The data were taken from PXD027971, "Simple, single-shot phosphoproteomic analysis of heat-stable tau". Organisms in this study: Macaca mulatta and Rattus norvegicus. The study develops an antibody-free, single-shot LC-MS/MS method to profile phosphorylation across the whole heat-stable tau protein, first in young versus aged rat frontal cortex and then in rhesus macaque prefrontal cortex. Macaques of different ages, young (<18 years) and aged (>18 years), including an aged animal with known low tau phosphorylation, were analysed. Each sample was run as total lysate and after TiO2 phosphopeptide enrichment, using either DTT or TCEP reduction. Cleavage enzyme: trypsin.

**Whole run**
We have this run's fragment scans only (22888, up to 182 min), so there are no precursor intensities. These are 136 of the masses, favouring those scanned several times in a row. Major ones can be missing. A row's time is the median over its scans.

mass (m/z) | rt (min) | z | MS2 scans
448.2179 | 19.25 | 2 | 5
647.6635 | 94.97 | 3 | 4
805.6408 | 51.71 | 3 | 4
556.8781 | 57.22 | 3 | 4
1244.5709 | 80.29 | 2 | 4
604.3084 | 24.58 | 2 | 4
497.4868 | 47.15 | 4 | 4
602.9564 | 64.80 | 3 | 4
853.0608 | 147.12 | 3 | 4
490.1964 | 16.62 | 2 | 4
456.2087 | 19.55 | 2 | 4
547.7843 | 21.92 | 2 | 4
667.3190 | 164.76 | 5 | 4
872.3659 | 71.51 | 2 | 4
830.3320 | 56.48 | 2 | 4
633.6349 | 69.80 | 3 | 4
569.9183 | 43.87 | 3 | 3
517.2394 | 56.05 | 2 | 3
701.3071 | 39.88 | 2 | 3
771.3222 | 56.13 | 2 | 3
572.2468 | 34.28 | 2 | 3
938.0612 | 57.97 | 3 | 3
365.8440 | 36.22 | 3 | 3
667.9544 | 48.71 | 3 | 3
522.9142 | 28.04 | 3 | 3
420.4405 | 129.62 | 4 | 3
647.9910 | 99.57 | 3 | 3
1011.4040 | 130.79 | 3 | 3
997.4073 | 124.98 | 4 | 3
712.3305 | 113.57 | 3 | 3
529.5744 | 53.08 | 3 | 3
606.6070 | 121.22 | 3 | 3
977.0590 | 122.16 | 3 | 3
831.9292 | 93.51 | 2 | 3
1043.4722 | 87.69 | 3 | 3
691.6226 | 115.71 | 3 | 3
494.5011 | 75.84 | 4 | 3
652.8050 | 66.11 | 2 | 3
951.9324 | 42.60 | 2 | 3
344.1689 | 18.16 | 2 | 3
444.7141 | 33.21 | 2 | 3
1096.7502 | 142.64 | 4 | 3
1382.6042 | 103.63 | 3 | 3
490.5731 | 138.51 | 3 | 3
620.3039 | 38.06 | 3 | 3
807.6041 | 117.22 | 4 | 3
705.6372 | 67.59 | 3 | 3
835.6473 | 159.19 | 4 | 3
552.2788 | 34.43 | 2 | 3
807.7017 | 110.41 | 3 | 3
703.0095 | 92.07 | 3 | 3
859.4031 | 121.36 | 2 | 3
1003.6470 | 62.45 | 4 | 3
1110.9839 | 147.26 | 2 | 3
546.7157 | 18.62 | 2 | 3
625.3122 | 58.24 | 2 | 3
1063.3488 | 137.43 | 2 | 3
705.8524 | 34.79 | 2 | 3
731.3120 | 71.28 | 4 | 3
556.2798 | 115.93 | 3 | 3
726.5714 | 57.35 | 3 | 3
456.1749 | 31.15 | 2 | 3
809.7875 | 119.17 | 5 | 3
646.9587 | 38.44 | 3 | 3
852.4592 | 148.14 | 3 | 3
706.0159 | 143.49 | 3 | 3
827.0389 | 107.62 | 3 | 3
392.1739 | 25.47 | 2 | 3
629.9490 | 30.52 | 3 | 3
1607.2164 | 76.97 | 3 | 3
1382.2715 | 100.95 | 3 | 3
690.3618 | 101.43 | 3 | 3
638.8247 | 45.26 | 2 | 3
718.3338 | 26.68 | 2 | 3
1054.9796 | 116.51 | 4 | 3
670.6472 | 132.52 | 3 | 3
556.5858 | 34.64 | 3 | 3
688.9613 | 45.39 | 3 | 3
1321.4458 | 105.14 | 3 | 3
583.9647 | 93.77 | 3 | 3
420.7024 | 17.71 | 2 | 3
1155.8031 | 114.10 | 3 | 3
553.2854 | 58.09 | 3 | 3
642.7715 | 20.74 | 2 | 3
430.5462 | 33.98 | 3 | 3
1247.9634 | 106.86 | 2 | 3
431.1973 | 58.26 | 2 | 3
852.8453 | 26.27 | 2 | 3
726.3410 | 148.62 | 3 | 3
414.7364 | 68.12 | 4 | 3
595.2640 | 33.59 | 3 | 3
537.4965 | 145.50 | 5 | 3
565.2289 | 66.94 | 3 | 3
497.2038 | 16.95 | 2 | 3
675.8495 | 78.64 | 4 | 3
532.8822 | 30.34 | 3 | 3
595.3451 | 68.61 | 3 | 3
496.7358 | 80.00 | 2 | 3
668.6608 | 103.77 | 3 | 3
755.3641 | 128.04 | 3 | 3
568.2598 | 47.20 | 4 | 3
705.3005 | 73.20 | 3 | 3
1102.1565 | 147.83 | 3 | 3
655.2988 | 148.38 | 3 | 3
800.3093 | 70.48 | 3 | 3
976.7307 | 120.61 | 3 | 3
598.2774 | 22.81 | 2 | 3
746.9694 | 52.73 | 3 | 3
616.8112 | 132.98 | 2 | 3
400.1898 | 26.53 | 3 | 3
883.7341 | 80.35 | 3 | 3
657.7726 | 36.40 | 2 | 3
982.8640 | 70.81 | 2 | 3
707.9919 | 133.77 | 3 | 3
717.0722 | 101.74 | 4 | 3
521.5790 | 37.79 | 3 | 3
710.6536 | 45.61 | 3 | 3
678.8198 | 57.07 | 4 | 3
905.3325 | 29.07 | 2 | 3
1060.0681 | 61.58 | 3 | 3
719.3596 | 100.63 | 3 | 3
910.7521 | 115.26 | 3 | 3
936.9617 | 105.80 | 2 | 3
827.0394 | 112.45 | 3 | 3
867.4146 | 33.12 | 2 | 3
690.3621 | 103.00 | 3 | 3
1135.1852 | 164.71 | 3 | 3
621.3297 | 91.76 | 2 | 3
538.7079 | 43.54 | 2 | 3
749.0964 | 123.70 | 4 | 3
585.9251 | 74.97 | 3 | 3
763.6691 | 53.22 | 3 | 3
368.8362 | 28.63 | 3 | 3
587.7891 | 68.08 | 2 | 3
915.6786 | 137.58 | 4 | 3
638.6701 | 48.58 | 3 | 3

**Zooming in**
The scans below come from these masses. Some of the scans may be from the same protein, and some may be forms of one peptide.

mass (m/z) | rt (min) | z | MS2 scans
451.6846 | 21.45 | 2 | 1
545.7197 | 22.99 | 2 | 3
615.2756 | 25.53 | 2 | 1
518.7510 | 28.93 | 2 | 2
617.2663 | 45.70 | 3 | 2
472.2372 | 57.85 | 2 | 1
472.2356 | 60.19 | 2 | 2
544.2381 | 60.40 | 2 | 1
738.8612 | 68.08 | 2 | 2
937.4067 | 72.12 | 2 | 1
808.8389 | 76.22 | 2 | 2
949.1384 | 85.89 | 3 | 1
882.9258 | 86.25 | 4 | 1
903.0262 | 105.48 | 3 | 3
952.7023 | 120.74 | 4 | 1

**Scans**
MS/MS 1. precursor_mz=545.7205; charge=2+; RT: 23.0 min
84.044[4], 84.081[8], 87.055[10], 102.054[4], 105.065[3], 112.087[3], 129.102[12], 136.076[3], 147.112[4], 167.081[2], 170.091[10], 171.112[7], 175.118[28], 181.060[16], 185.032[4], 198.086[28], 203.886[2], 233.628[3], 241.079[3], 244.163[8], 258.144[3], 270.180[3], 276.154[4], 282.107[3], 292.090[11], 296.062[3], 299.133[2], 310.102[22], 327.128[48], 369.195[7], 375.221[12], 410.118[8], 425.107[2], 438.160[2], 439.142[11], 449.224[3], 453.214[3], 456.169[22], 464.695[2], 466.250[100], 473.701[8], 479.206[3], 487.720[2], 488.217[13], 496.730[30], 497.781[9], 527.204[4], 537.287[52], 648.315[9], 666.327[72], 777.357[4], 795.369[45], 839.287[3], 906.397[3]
Assigned peaks: 466.250 (y4) | 666.327 (y6) | 537.287 (y5) | 327.128 (b3-H3PO4) | 795.369 (y7) | 496.730 (parent-H3PO4²⁺) | 198.086 (b2-H3PO4) | 175.118 (y1) | 456.169 (b4-H3PO4) | 648.315 (y6-H2O) | 369.195 (y3) | 527.204 (b5-H3PO4) | 777.357 (y7-H2O) | 102.054 (imm(E)) | 84.044 (imm(E-H2O)) | 449.224 (y4-NH3) | 112.087 (imm(R-NH3)) | 906.397 (y8-NH3) | 453.214 (y8-H2O²⁺) | 233.628 (y4²⁺) | 296.062 (b2) | 425.107 (b3)
Best candidate: S(+79.97)QEEAPGHR [near certain]
Protein: Neurosecretory protein VGF (Vgf, P20156, Rattus norvegicus)

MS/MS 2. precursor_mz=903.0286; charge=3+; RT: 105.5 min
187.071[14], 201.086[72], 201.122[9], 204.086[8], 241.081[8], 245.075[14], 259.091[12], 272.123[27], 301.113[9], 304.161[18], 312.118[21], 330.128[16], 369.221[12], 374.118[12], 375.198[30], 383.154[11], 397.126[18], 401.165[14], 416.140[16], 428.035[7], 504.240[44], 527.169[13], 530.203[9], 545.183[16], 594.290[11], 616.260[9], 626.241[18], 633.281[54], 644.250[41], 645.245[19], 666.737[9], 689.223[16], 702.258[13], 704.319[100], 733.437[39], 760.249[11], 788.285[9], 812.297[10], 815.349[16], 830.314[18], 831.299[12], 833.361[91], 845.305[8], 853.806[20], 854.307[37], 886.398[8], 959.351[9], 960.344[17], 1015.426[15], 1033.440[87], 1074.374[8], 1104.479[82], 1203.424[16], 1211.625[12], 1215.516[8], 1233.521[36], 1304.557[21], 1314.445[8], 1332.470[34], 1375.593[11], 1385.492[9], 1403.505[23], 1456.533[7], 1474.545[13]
Assigned peaks: 704.319 (y6) | 833.361 (y7) | 1033.440 (y9) | 1104.479 (y10) | 201.086 (internal EA) | 633.281 (y5) | 504.240 (y4) | 644.250 (b7) | 1233.521 (y11) | 1332.470 (b13) | 375.198 (y3) | 272.123 (internal EAA) | 1403.505 (b14) | 1304.557 (y12) | 312.118 (internal EEA-H2O) | 830.314 (b9) | 626.241 (b7-H2O) | 304.161 (y2) | 545.183 (b6) | 330.128 (internal EEA) | 416.140 (b5) | 815.349 (y7-H2O) | 1203.424 (b12) | 1015.426 (y9-H2O) | 245.075 (internal ED) | 401.165 (internal DEVG) | 187.071 (internal GE) | 1474.545 (b15) | 527.169 (b6-H2O) | 259.091 (internal EE) | 374.118 (internal EDE) | 1375.593 (y13) | 812.297 (b9-H2O) | 301.113 (b4) | 616.260 (y5-NH3) | 959.351 (b10) | 1385.492 (b14-H2O) | 1314.445 (b13-H2O) | 1215.516 (y11-H2O) | 1074.374 (b11) | 241.081 (internal EE-H2O) | 1456.533 (b15-H2O)
Best candidate: GGGEDEVGEEDEEAAEAEAEAEEAER [near certain]
Protein: Neurosecretory protein VGF (Vgf, P20156, Rattus norvegicus)

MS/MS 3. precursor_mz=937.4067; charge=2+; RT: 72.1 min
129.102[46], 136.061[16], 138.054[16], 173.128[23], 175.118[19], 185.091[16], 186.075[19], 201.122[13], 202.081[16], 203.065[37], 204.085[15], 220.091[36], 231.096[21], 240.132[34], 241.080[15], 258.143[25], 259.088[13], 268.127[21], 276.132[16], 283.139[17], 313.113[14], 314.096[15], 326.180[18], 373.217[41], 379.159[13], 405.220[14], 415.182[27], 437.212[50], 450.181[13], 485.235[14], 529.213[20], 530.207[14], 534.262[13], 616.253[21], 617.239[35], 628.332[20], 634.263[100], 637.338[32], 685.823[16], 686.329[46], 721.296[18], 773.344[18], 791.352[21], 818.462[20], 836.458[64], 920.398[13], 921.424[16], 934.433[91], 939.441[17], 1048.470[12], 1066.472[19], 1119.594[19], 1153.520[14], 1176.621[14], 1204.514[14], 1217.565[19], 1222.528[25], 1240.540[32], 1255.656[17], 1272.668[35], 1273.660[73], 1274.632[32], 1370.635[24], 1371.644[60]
Assigned peaks: 634.263 (y6) | 203.065 (y2-NH3) | 220.091 (y2) | 617.239 (y6-NH3) | 240.132 (b2-H2O) | 1240.540 (b11) | 415.182 (internal PSTE) | 258.143 (b2) | 1222.528 (b11-H2O) | 791.352 (b7) | 616.253 (y6-H2O) | 1066.472 (b9) | 773.344 (b7-H2O) | 721.296 (y7) | 202.081 (y2-H2O) | 1153.520 (b10) | 450.181 (y4) | 920.398 (b8-H2O) | 1048.470 (b9-H2O)
Best candidate: EKFEAGEFQSSPSTENS [near certain]
Protein: Cytochrome c oxidase assembly factor 6 (Coa6, A0ABK0LE58, Rattus norvegicus)

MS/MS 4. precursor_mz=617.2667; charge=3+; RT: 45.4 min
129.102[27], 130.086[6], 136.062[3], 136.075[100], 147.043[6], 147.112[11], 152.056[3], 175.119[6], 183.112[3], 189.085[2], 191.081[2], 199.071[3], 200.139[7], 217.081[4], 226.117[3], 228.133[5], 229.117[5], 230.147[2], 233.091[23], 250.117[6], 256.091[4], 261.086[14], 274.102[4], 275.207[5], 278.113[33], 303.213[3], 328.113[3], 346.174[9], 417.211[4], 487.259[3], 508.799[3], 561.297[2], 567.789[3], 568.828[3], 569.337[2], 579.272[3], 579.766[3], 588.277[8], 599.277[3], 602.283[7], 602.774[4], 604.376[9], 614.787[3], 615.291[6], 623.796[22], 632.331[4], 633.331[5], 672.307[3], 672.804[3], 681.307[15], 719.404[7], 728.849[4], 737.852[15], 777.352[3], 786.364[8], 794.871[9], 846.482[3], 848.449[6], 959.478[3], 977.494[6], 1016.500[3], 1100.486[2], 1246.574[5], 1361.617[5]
Assigned peaks: 136.075 (imm(Y)) | 278.113 (b2) | 129.102 (y1-H2O) | 623.796 (y11-H3PO4²⁺) | 737.852 (y13-H3PO4²⁺) | 681.307 (y12-H3PO4²⁺) | 261.086 (b2-NH3) | 147.112 (y1) | 604.376 (y5) | 794.871 (y14-H3PO4²⁺) | 588.277 (y10-H3PO4²⁺) | 200.139 (internal NL-CO) | 719.404 (y6) | 250.117 (a2) | 130.086 (y1-NH3) | 977.494 (y8) | 848.449 (y7) | 275.207 (y2) | 229.117 (internal LD) | 1361.617 (y12-H3PO4) | 228.133 (internal NL) | 959.478 (y8-H2O)
Best candidate: YNLDAS(+79.97)EEEDSNKKK [near certain]
Protein: Zinc finger Ran-binding domain-containing protein 2 (Zranb2, O35986, Rattus norvegicus)

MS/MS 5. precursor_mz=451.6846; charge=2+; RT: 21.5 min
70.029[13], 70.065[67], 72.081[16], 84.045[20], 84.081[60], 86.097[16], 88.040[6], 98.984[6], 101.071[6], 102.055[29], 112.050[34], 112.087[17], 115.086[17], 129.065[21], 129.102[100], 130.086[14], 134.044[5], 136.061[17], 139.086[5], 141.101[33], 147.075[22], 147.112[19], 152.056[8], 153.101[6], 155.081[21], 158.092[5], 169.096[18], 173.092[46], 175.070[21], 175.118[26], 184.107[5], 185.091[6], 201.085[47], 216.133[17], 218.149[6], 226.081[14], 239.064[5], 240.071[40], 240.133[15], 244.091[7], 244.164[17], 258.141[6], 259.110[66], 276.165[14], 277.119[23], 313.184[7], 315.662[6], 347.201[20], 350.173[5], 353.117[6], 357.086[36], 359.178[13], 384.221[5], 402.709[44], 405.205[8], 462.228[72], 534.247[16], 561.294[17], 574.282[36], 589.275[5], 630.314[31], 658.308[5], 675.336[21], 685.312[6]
Assigned peaks: 462.228 (y4) | 630.314 (y6-H3PO4) | 175.118 (y1) | 147.075 (a2) | 175.070 (b2) | 347.201 (y3) | 112.087 (imm(R-NH3)) | 561.294 (y5) | 72.081 (imm(V)) | 359.178 (y7-H3PO4²⁺) | 244.091 (b3-H3PO4) | 315.662 (y6-H3PO4²⁺) | 88.040 (imm(D)) | 158.092 (y1-NH3)
Best candidate: SSS(+79.97)VDTAR [near certain]
Protein: Disks large-associated protein 3 (Dlgap3, P97838, Rattus norvegicus)

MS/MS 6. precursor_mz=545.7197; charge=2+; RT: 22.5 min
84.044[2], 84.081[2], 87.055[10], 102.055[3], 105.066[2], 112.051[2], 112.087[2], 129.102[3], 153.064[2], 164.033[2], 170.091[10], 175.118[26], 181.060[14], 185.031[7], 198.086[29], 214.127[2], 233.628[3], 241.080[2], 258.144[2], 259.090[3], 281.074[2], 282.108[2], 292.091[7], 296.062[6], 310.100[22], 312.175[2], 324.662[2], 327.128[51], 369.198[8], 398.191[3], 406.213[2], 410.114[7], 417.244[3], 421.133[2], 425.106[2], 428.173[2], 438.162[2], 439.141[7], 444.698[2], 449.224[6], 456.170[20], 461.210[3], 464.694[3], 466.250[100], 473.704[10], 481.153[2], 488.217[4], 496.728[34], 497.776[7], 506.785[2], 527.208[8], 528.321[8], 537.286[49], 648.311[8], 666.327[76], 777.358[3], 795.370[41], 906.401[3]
Same precursor as scan 1. Recurring here: that scan's b3, y1, y3, y4, y4²⁺, y5, y6 and y7.
Assigned peaks: 466.250 (y4) | 666.327 (y6) | 327.128 (b3-H3PO4) | 537.286 (y5) | 795.370 (y7) | 496.728 (parent-H3PO4²⁺) | 198.086 (b2-H3PO4) | 175.118 (y1) | 456.170 (b4-H3PO4) | 527.208 (b5-H3PO4) | 369.198 (y3) | 648.311 (y6-H2O) | 296.062 (b2) | 449.224 (y4-NH3) | 777.358 (y7-H2O) | 906.401 (y8-NH3) | 233.628 (y4²⁺) | 259.090 (internal EE) | 398.191 (y7²⁺) | 102.055 (imm(E)) | 312.175 (y2) | 425.106 (b3) | 84.044 (imm(E-H2O)) | 112.087 (imm(R-NH3)) | 241.080 (internal EE-H2O) | 324.662 (y6-H2O²⁺)
Best candidate: S(+79.97)QEEAPGHR [near certain]
Protein: Neurosecretory protein VGF (Vgf, P20156, Rattus norvegicus)

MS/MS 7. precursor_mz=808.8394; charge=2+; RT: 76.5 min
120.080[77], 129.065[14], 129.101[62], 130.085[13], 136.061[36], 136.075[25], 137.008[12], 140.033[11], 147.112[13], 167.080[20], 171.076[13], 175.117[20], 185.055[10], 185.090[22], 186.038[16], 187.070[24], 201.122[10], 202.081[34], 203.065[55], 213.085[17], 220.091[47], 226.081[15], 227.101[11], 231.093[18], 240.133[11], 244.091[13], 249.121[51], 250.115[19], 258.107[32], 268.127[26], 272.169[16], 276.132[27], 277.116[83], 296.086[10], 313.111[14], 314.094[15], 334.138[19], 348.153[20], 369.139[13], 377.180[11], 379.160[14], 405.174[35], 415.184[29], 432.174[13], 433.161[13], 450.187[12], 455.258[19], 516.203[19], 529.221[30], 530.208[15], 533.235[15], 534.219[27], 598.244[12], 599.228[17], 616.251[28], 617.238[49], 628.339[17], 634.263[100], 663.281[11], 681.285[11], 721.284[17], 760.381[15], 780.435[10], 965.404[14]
Against scan 3, this peptide measures about 257.13 Da lighter. Recurring here: scan 3's y2 and y6. Shifted by that mass: scan 3's b7 to 534.219 (b5 here).
Assigned peaks: 634.263 (y6) | 277.116 (b2) | 120.080 (imm(F)) | 203.065 (y2-NH3) | 249.121 (a2) | 617.238 (y6-NH3) | 220.091 (y2) | 405.174 (b4) | 202.081 (y2-H2O) | 258.107 (internal EAG) | 529.221 (internal PSTEN) | 616.251 (y6-H2O) | 534.219 (b5) | 276.132 (internal FQ) | 187.070 (internal GE) | 185.090 (internal SP) | 167.080 (internal SP-H2O) | 348.153 (b3) | 516.203 (b5-H2O) | 334.138 (internal GEF) | 226.081 (internal EN-H2O) | 965.404 (b9-H2O) | 129.065 (internal AG) | 432.174 (y4-H2O) | 244.091 (internal EN) | 377.180 (a4) | 663.281 (b6-H2O) | 681.285 (b6)
Best candidate: FEAGEFQSSPSTENS [near certain]
Protein: Cytochrome c oxidase assembly factor 6 (Coa6, A0ABK0LE58, Rattus norvegicus)

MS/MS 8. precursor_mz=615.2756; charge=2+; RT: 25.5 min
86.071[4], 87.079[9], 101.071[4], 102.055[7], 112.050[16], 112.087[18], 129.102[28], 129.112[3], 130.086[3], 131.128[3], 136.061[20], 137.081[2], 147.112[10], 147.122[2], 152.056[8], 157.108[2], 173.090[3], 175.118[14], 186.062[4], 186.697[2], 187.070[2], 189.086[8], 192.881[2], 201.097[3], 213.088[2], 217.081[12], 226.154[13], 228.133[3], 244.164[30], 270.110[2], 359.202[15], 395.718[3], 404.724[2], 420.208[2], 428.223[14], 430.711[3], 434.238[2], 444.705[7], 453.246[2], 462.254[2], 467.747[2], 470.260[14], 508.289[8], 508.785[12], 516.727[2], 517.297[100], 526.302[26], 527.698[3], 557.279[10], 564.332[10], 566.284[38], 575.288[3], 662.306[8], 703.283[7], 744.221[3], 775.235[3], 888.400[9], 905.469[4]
Assigned peaks: none
Best candidate: none found

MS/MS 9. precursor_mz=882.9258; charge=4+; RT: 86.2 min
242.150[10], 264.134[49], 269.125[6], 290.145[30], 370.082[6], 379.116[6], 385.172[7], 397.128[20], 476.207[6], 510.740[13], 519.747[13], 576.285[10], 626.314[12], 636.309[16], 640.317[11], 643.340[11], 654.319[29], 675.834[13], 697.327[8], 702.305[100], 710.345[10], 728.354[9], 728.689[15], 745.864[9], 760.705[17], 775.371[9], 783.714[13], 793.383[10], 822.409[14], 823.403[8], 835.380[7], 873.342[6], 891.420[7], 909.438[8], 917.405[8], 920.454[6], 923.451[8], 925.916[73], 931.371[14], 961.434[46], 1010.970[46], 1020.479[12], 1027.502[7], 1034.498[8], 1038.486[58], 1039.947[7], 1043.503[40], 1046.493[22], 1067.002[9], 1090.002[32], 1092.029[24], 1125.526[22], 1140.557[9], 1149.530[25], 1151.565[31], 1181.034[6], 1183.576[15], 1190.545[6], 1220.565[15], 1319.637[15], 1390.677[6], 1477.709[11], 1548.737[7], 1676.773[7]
Assigned peaks: 702.305 (y6) | 925.916 (y16²⁺) | 1038.486 (b10) | 961.434 (y17²⁺) | 1010.970 (y18²⁺) | 1090.002 (y20²⁺) | 1151.565 (b11) | 290.145 (y2) | 654.319 (b6) | 1125.526 (y21²⁺) | 1046.493 (y19²⁺) | 636.309 (b6-H2O) | 931.371 (y8) | 822.409 (b8) | 510.740 (b10-H2O²⁺) | 519.747 (b10²⁺) | 675.834 (b13²⁺) | 626.314 (internal PASEIQ) | 1020.479 (b10-H2O) | 640.317 (b12²⁺) | 710.345 (b14-H2O²⁺) | 242.150 (internal IQ) | 576.285 (b11²⁺) | 745.864 (b15-H2O²⁺) | 909.438 (b9) | 917.405 (y16-NH3²⁺) | 385.172 (internal PASE) | 891.420 (b9-H2O) | 1181.034 (y22-NH3²⁺) | 476.207 (y4)
Best candidate: SQTHSLPASEIQASAVAPPRPQTQDNDPEADDR [very likely]
Protein: Neurosecretory protein VGF (Vgf, P20156, Rattus norvegicus)

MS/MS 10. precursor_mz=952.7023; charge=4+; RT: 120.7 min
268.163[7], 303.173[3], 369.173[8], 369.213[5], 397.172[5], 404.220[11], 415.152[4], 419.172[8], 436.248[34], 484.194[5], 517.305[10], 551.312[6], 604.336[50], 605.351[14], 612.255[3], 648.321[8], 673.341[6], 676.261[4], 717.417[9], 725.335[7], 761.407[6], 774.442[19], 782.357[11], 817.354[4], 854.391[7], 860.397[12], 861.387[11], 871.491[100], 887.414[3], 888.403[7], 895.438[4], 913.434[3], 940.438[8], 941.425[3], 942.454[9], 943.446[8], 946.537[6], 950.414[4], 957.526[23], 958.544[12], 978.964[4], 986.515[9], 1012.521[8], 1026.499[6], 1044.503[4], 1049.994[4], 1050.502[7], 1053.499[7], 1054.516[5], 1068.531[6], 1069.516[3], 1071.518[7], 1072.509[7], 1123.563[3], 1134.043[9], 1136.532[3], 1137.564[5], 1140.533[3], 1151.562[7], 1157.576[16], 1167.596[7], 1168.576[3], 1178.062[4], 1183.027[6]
Assigned peaks: none
Best candidate: not identified

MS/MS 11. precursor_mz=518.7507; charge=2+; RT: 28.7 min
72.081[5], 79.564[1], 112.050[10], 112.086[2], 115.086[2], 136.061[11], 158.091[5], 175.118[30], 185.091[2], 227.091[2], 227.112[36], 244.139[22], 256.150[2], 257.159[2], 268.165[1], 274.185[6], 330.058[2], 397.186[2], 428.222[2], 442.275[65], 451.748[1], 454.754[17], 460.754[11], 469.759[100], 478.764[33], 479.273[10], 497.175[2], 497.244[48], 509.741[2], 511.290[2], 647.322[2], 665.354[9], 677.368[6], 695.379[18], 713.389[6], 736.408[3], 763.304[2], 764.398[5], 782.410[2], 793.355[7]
Assigned peaks: 469.759 (parent-H3PO4²⁺) | 442.275 (y4) | 497.244 (b5-H3PO4) | 227.112 (b2-NH3) | 175.118 (y1) | 244.139 (b2) | 695.379 (y7-H3PO4) | 793.355 (y7) | 274.185 (y2) | 764.398 (b8-H3PO4) | 158.091 (y1-NH3) | 72.081 (imm(V)) | 763.304 (b7) | 256.150 (y5-H3PO4²⁺) | 257.159 (y2-NH3) | 185.091 (internal PS) | 509.741 (parent-H2O²⁺) | 428.222 (b4) | 112.086 (imm(R-NH3)) | 511.290 (y5-H3PO4) | 268.165 (internal PAV)
Best candidate: SRPSS(+79.97)PAVR [near certain]
Protein: Zinc finger Ran-binding domain-containing protein 2 (Zranb2, O35986, Rattus norvegicus)

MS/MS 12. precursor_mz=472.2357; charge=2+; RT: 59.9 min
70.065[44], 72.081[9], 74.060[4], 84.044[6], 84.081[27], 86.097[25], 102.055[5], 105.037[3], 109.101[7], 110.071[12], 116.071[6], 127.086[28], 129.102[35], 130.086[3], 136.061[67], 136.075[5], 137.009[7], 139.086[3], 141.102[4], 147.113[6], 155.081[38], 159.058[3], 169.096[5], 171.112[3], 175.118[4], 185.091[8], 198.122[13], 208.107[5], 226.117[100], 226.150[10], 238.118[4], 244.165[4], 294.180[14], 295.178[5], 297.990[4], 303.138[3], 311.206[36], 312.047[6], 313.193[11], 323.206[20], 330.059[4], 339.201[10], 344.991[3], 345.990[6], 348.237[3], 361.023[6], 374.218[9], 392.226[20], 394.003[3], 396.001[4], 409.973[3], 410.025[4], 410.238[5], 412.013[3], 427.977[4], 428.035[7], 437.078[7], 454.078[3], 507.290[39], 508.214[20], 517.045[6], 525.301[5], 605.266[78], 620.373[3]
Assigned peaks: 226.117 (b3) | 605.266 (y5) | 70.065 (imm(P)) | 507.290 (y5-H3PO4) | 155.081 (b2) | 311.206 (a4) | 127.086 (a2) | 84.081 (imm(K-NH3)) | 86.097 (imm(L/I)) | 508.214 (y4) | 323.206 (internal PPK) | 198.122 (a3) | 339.201 (b4) | 185.091 (y2-H3PO4) | 116.071 (y1) | 410.238 (y4-H3PO4) | 208.107 (b3-H2O) | 169.096 (internal PA) | 141.102 (internal PA-CO) | 303.138 (y5²⁺) | 620.373 (y6-H3PO4)
Best candidate: GPALPPKS(+79.97)P [near certain]
Protein: Outer kinetochore KNL1 complex subunit ZWINT (Zwint, Q8VIL3, Rattus norvegicus)

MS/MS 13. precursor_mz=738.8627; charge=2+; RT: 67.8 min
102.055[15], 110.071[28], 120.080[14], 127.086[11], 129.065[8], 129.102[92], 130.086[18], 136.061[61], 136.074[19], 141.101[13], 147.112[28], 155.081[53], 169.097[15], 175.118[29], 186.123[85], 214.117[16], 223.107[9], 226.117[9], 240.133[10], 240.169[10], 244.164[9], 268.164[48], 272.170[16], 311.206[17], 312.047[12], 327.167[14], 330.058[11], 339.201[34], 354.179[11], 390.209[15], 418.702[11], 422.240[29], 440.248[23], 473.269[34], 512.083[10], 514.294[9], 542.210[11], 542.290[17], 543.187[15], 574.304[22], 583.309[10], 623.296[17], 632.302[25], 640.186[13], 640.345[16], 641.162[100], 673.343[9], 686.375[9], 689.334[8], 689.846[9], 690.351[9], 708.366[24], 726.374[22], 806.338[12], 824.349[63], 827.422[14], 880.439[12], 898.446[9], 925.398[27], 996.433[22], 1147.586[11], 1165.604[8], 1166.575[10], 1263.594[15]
Assigned peaks: 129.102 (y1-H2O) | 186.123 (a2) | 824.349 (y7) | 268.164 (internal PGL) | 339.201 (internal PGLA) | 473.269 (y4) | 147.112 (y1) | 925.398 (y8) | 632.302 (y12²⁺) | 440.248 (internal PGLAT) | 726.374 (y7-H3PO4) | 996.433 (y9) | 130.086 (y1-NH3) | 623.296 (y12-H2O²⁺) | 542.290 (y5-H3PO4) | 214.117 (b2) | 1263.594 (y12) | 327.167 (internal PTQ) | 827.422 (y8-H3PO4) | 806.338 (y7-H2O) | 583.309 (y12-H3PO4²⁺) | 1165.604 (y12-H3PO4)
Best candidate: NVPGLATPSS(+79.97)PTQK [very likely]
Protein: Protein phosphatase 6, regulatory subunit 2 (Ppp6r2, A0A0G2JV49, Rattus norvegicus)

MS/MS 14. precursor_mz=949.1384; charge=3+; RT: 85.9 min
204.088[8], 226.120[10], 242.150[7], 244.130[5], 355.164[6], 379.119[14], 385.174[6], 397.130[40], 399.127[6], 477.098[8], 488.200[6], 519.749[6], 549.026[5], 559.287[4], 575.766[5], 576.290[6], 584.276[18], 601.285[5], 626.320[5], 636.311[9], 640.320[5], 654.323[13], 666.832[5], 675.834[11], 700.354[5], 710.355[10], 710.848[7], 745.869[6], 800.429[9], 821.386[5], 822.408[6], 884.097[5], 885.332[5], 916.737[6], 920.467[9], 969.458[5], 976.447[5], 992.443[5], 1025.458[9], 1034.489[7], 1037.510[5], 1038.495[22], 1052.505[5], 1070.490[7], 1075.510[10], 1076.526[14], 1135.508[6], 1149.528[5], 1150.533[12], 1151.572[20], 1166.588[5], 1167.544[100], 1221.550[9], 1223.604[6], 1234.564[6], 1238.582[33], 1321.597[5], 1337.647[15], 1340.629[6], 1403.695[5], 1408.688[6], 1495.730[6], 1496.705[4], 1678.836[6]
Compared with scan 9, the neutral mass is about 683.28 Da lighter. Recurring here: scan 9's b6, b8, b10, b10²⁺, b11, b11²⁺, b12²⁺ and b13²⁺. Shifted by that mass, divided by the ion's charge: that scan's y16²⁺ to 584.276 (y10²⁺ here).
Assigned peaks: 1167.544 (y10) | 1238.582 (y11) | 1038.495 (b10) | 1151.572 (b11) | 584.276 (y10²⁺) | 1337.647 (y12) | 654.323 (b6) | 675.834 (b13²⁺) | 710.355 (b14-H2O²⁺) | 226.120 (internal PQ) | 636.311 (b6-H2O) | 1221.550 (y11-NH3) | 242.150 (internal IQ) | 710.848 (b14-NH3²⁺) | 1070.490 (y9) | 822.408 (b8) | 385.174 (internal PASE) | 745.869 (b15-H2O²⁺) | 576.290 (b11²⁺) | 1678.836 (b17) | 519.749 (b10²⁺) | 1408.688 (y13) | 1495.730 (y14) | 626.320 (internal PASEIQ) | 640.320 (b12²⁺) | 575.766 (y10-NH3²⁺) | 666.832 (b13-H2O²⁺) | 1149.528 (y10-H2O)
Best candidate: SQTHSLPASEIQASAVAPPRPQTQDND [very likely]
Protein: Neurosecretory protein VGF (Vgf, P20156, Rattus norvegicus)

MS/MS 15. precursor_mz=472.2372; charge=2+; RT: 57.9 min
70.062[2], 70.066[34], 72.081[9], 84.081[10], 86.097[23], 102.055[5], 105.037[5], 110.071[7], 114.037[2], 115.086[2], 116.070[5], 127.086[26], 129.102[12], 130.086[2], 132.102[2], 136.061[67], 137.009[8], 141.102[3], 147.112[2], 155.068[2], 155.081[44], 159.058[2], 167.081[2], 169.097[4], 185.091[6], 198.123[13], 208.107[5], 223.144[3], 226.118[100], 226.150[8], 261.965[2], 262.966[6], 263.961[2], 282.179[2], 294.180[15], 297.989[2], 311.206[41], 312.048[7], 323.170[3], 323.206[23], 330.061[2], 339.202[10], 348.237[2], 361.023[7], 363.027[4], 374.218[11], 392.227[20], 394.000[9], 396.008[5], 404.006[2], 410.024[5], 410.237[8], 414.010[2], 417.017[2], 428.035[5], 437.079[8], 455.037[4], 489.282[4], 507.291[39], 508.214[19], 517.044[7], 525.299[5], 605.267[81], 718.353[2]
The same precursor as scan 12, but 2 min earlier. The peaks in common include scan 12's b2, b3, b4, y1, y4 and y5.
Assigned peaks: 226.118 (b3) | 605.267 (y5) | 155.081 (b2) | 311.206 (a4) | 507.291 (y5-H3PO4) | 70.066 (imm(P)) | 127.086 (a2) | 86.097 (imm(L/I)) | 323.206 (internal PPK) | 508.214 (y4) | 198.123 (a3) | 339.202 (b4) | 84.081 (imm(K-NH3)) | 410.237 (y4-H3PO4) | 185.091 (y2-H3PO4) | 116.070 (y1) | 208.107 (b3-H2O) | 169.097 (internal PA) | 141.102 (internal PA-CO) | 718.353 (y6) | 282.179 (internal PAL)
Best candidate: GPALPPKS(+79.97)P [near certain]
Protein: Outer kinetochore KNL1 complex subunit ZWINT (Zwint, Q8VIL3, Rattus norvegicus)

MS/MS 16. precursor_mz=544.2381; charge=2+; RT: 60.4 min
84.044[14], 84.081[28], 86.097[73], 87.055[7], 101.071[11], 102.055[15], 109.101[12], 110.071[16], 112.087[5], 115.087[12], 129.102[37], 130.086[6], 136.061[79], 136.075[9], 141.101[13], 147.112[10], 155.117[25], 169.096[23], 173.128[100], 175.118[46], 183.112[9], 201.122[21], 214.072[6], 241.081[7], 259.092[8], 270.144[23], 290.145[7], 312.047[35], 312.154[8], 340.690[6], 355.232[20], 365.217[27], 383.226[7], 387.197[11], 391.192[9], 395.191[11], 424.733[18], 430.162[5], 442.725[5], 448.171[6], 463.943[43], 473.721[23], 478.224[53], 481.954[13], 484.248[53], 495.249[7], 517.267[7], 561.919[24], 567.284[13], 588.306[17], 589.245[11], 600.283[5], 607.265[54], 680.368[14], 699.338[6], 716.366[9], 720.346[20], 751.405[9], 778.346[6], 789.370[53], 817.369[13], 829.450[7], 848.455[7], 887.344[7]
Assigned peaks: 173.128 (a2) | 86.097 (imm(L/I)) | 607.265 (y5) | 478.224 (y4) | 789.370 (y7-H3PO4) | 175.118 (y1) | 270.144 (b3-H3PO4) | 201.122 (b2) | 720.346 (y6) | 102.055 (imm(E)) | 84.044 (imm(E-H2O)) | 395.191 (y7-H3PO4²⁺) | 391.192 (y3) | 183.112 (b2-H2O) | 495.249 (parent-H3PO4²⁺) | 887.344 (y7) | 290.145 (y2) | 383.226 (b4-H3PO4) | 112.087 (imm(R-NH3))
Best candidate: SLS(+79.97)LESTDR [near certain]
Protein: Serine/threonine-protein kinase MRCK alpha (Cdc42bpa, O54874, Rattus norvegicus)

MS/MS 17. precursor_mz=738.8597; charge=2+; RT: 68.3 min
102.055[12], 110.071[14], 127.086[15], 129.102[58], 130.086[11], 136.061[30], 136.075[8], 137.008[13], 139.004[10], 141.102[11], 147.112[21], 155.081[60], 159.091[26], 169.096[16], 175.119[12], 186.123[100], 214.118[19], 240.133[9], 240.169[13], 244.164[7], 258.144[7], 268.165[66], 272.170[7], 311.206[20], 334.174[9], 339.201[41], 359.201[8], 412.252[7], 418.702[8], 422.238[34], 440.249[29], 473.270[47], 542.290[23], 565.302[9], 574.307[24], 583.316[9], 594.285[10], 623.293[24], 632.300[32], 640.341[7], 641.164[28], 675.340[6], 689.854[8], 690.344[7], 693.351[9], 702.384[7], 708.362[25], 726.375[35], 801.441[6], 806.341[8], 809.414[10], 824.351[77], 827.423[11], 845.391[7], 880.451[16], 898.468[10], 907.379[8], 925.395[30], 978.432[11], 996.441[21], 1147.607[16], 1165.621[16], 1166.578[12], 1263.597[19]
The same precursor as scan 13. The peaks in common include that scan's b2, y1, y4, y7, y8, y9, y12 and y12²⁺.
Assigned peaks: 186.123 (a2) | 824.351 (y7) | 268.165 (internal PGL) | 155.081 (internal PG) | 129.102 (y1-H2O) | 473.270 (y4) | 339.201 (internal PGLA) | 726.375 (y7-H3PO4) | 632.300 (y12²⁺) | 925.395 (y8) | 440.249 (internal PGLAT) | 623.293 (y12-H2O²⁺) | 542.290 (y5-H3PO4) | 147.112 (y1) | 996.441 (y9) | 1263.597 (y12) | 214.118 (b2) | 1165.621 (y12-H3PO4) | 127.086 (internal PG-CO) | 130.086 (y1-NH3) | 827.423 (y8-H3PO4) | 978.432 (y9-H2O) | 583.316 (y12-H3PO4²⁺) | 806.341 (y7-H2O) | 258.144 (y2-NH3)
Best candidate: NVPGLATPSS(+79.97)PTQK [very likely]
Protein: Protein phosphatase 6, regulatory subunit 2 (Ppp6r2, A0A0G2JV49, Rattus norvegicus)

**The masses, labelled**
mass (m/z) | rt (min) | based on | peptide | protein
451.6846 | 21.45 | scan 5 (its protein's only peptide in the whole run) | SSS(+79.97)VDTAR | Dlgap3 (rests on one peptide)
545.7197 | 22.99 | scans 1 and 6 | S(+79.97)QEEAPGHR | Vgf
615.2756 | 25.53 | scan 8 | no label | -
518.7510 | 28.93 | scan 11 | SRPSS(+79.97)PAVR | Zranb2
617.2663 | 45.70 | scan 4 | YNLDAS(+79.97)EEEDSNKKK | Zranb2
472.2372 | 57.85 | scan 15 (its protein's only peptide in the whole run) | GPALPPKS(+79.97)P | Zwint (rests on one peptide)
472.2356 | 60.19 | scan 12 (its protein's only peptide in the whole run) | GPALPPKS(+79.97)P | Zwint (rests on one peptide)
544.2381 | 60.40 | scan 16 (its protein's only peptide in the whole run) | SLS(+79.97)LESTDR | Cdc42bpa (rests on one peptide)
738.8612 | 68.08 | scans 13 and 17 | NVPGLATPSS(+79.97)PTQK | Ppp6r2
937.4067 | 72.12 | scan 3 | EKFEAGEFQSSPSTENS | Coa6
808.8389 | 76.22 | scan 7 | FEAGEFQSSPSTENS | Coa6
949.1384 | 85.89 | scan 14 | SQTHSLPASEIQASAVAPPRPQTQDND | Vgf
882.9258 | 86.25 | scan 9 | SQTHSLPASEIQASAVAPPRPQTQDNDPEADDR | Vgf
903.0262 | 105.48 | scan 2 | GGGEDEVGEEDEEAAEAEAEAEEAER | Vgf
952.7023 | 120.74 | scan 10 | no label | -

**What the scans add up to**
- Scans 1, 2, 6, 9 and 14: 4 peptides of Neurosecretory protein VGF (Vgf, P20156, Rattus norvegicus). These scans cover residues 123-155, 375-400 and 423-431 of its 617 residues.
- Scans 3 and 7: 2 peptides of Cytochrome c oxidase assembly factor 6 (Coa6, A0ABK0LE58, Rattus norvegicus). These scans cover residues 226-242 of its 242 residues.
- Scans 4 and 11: 2 peptides of Zinc finger Ran-binding domain-containing protein 2 (Zranb2, O35986, Rattus norvegicus). These scans cover residues 183-197 and 290-298 of its 330 residues.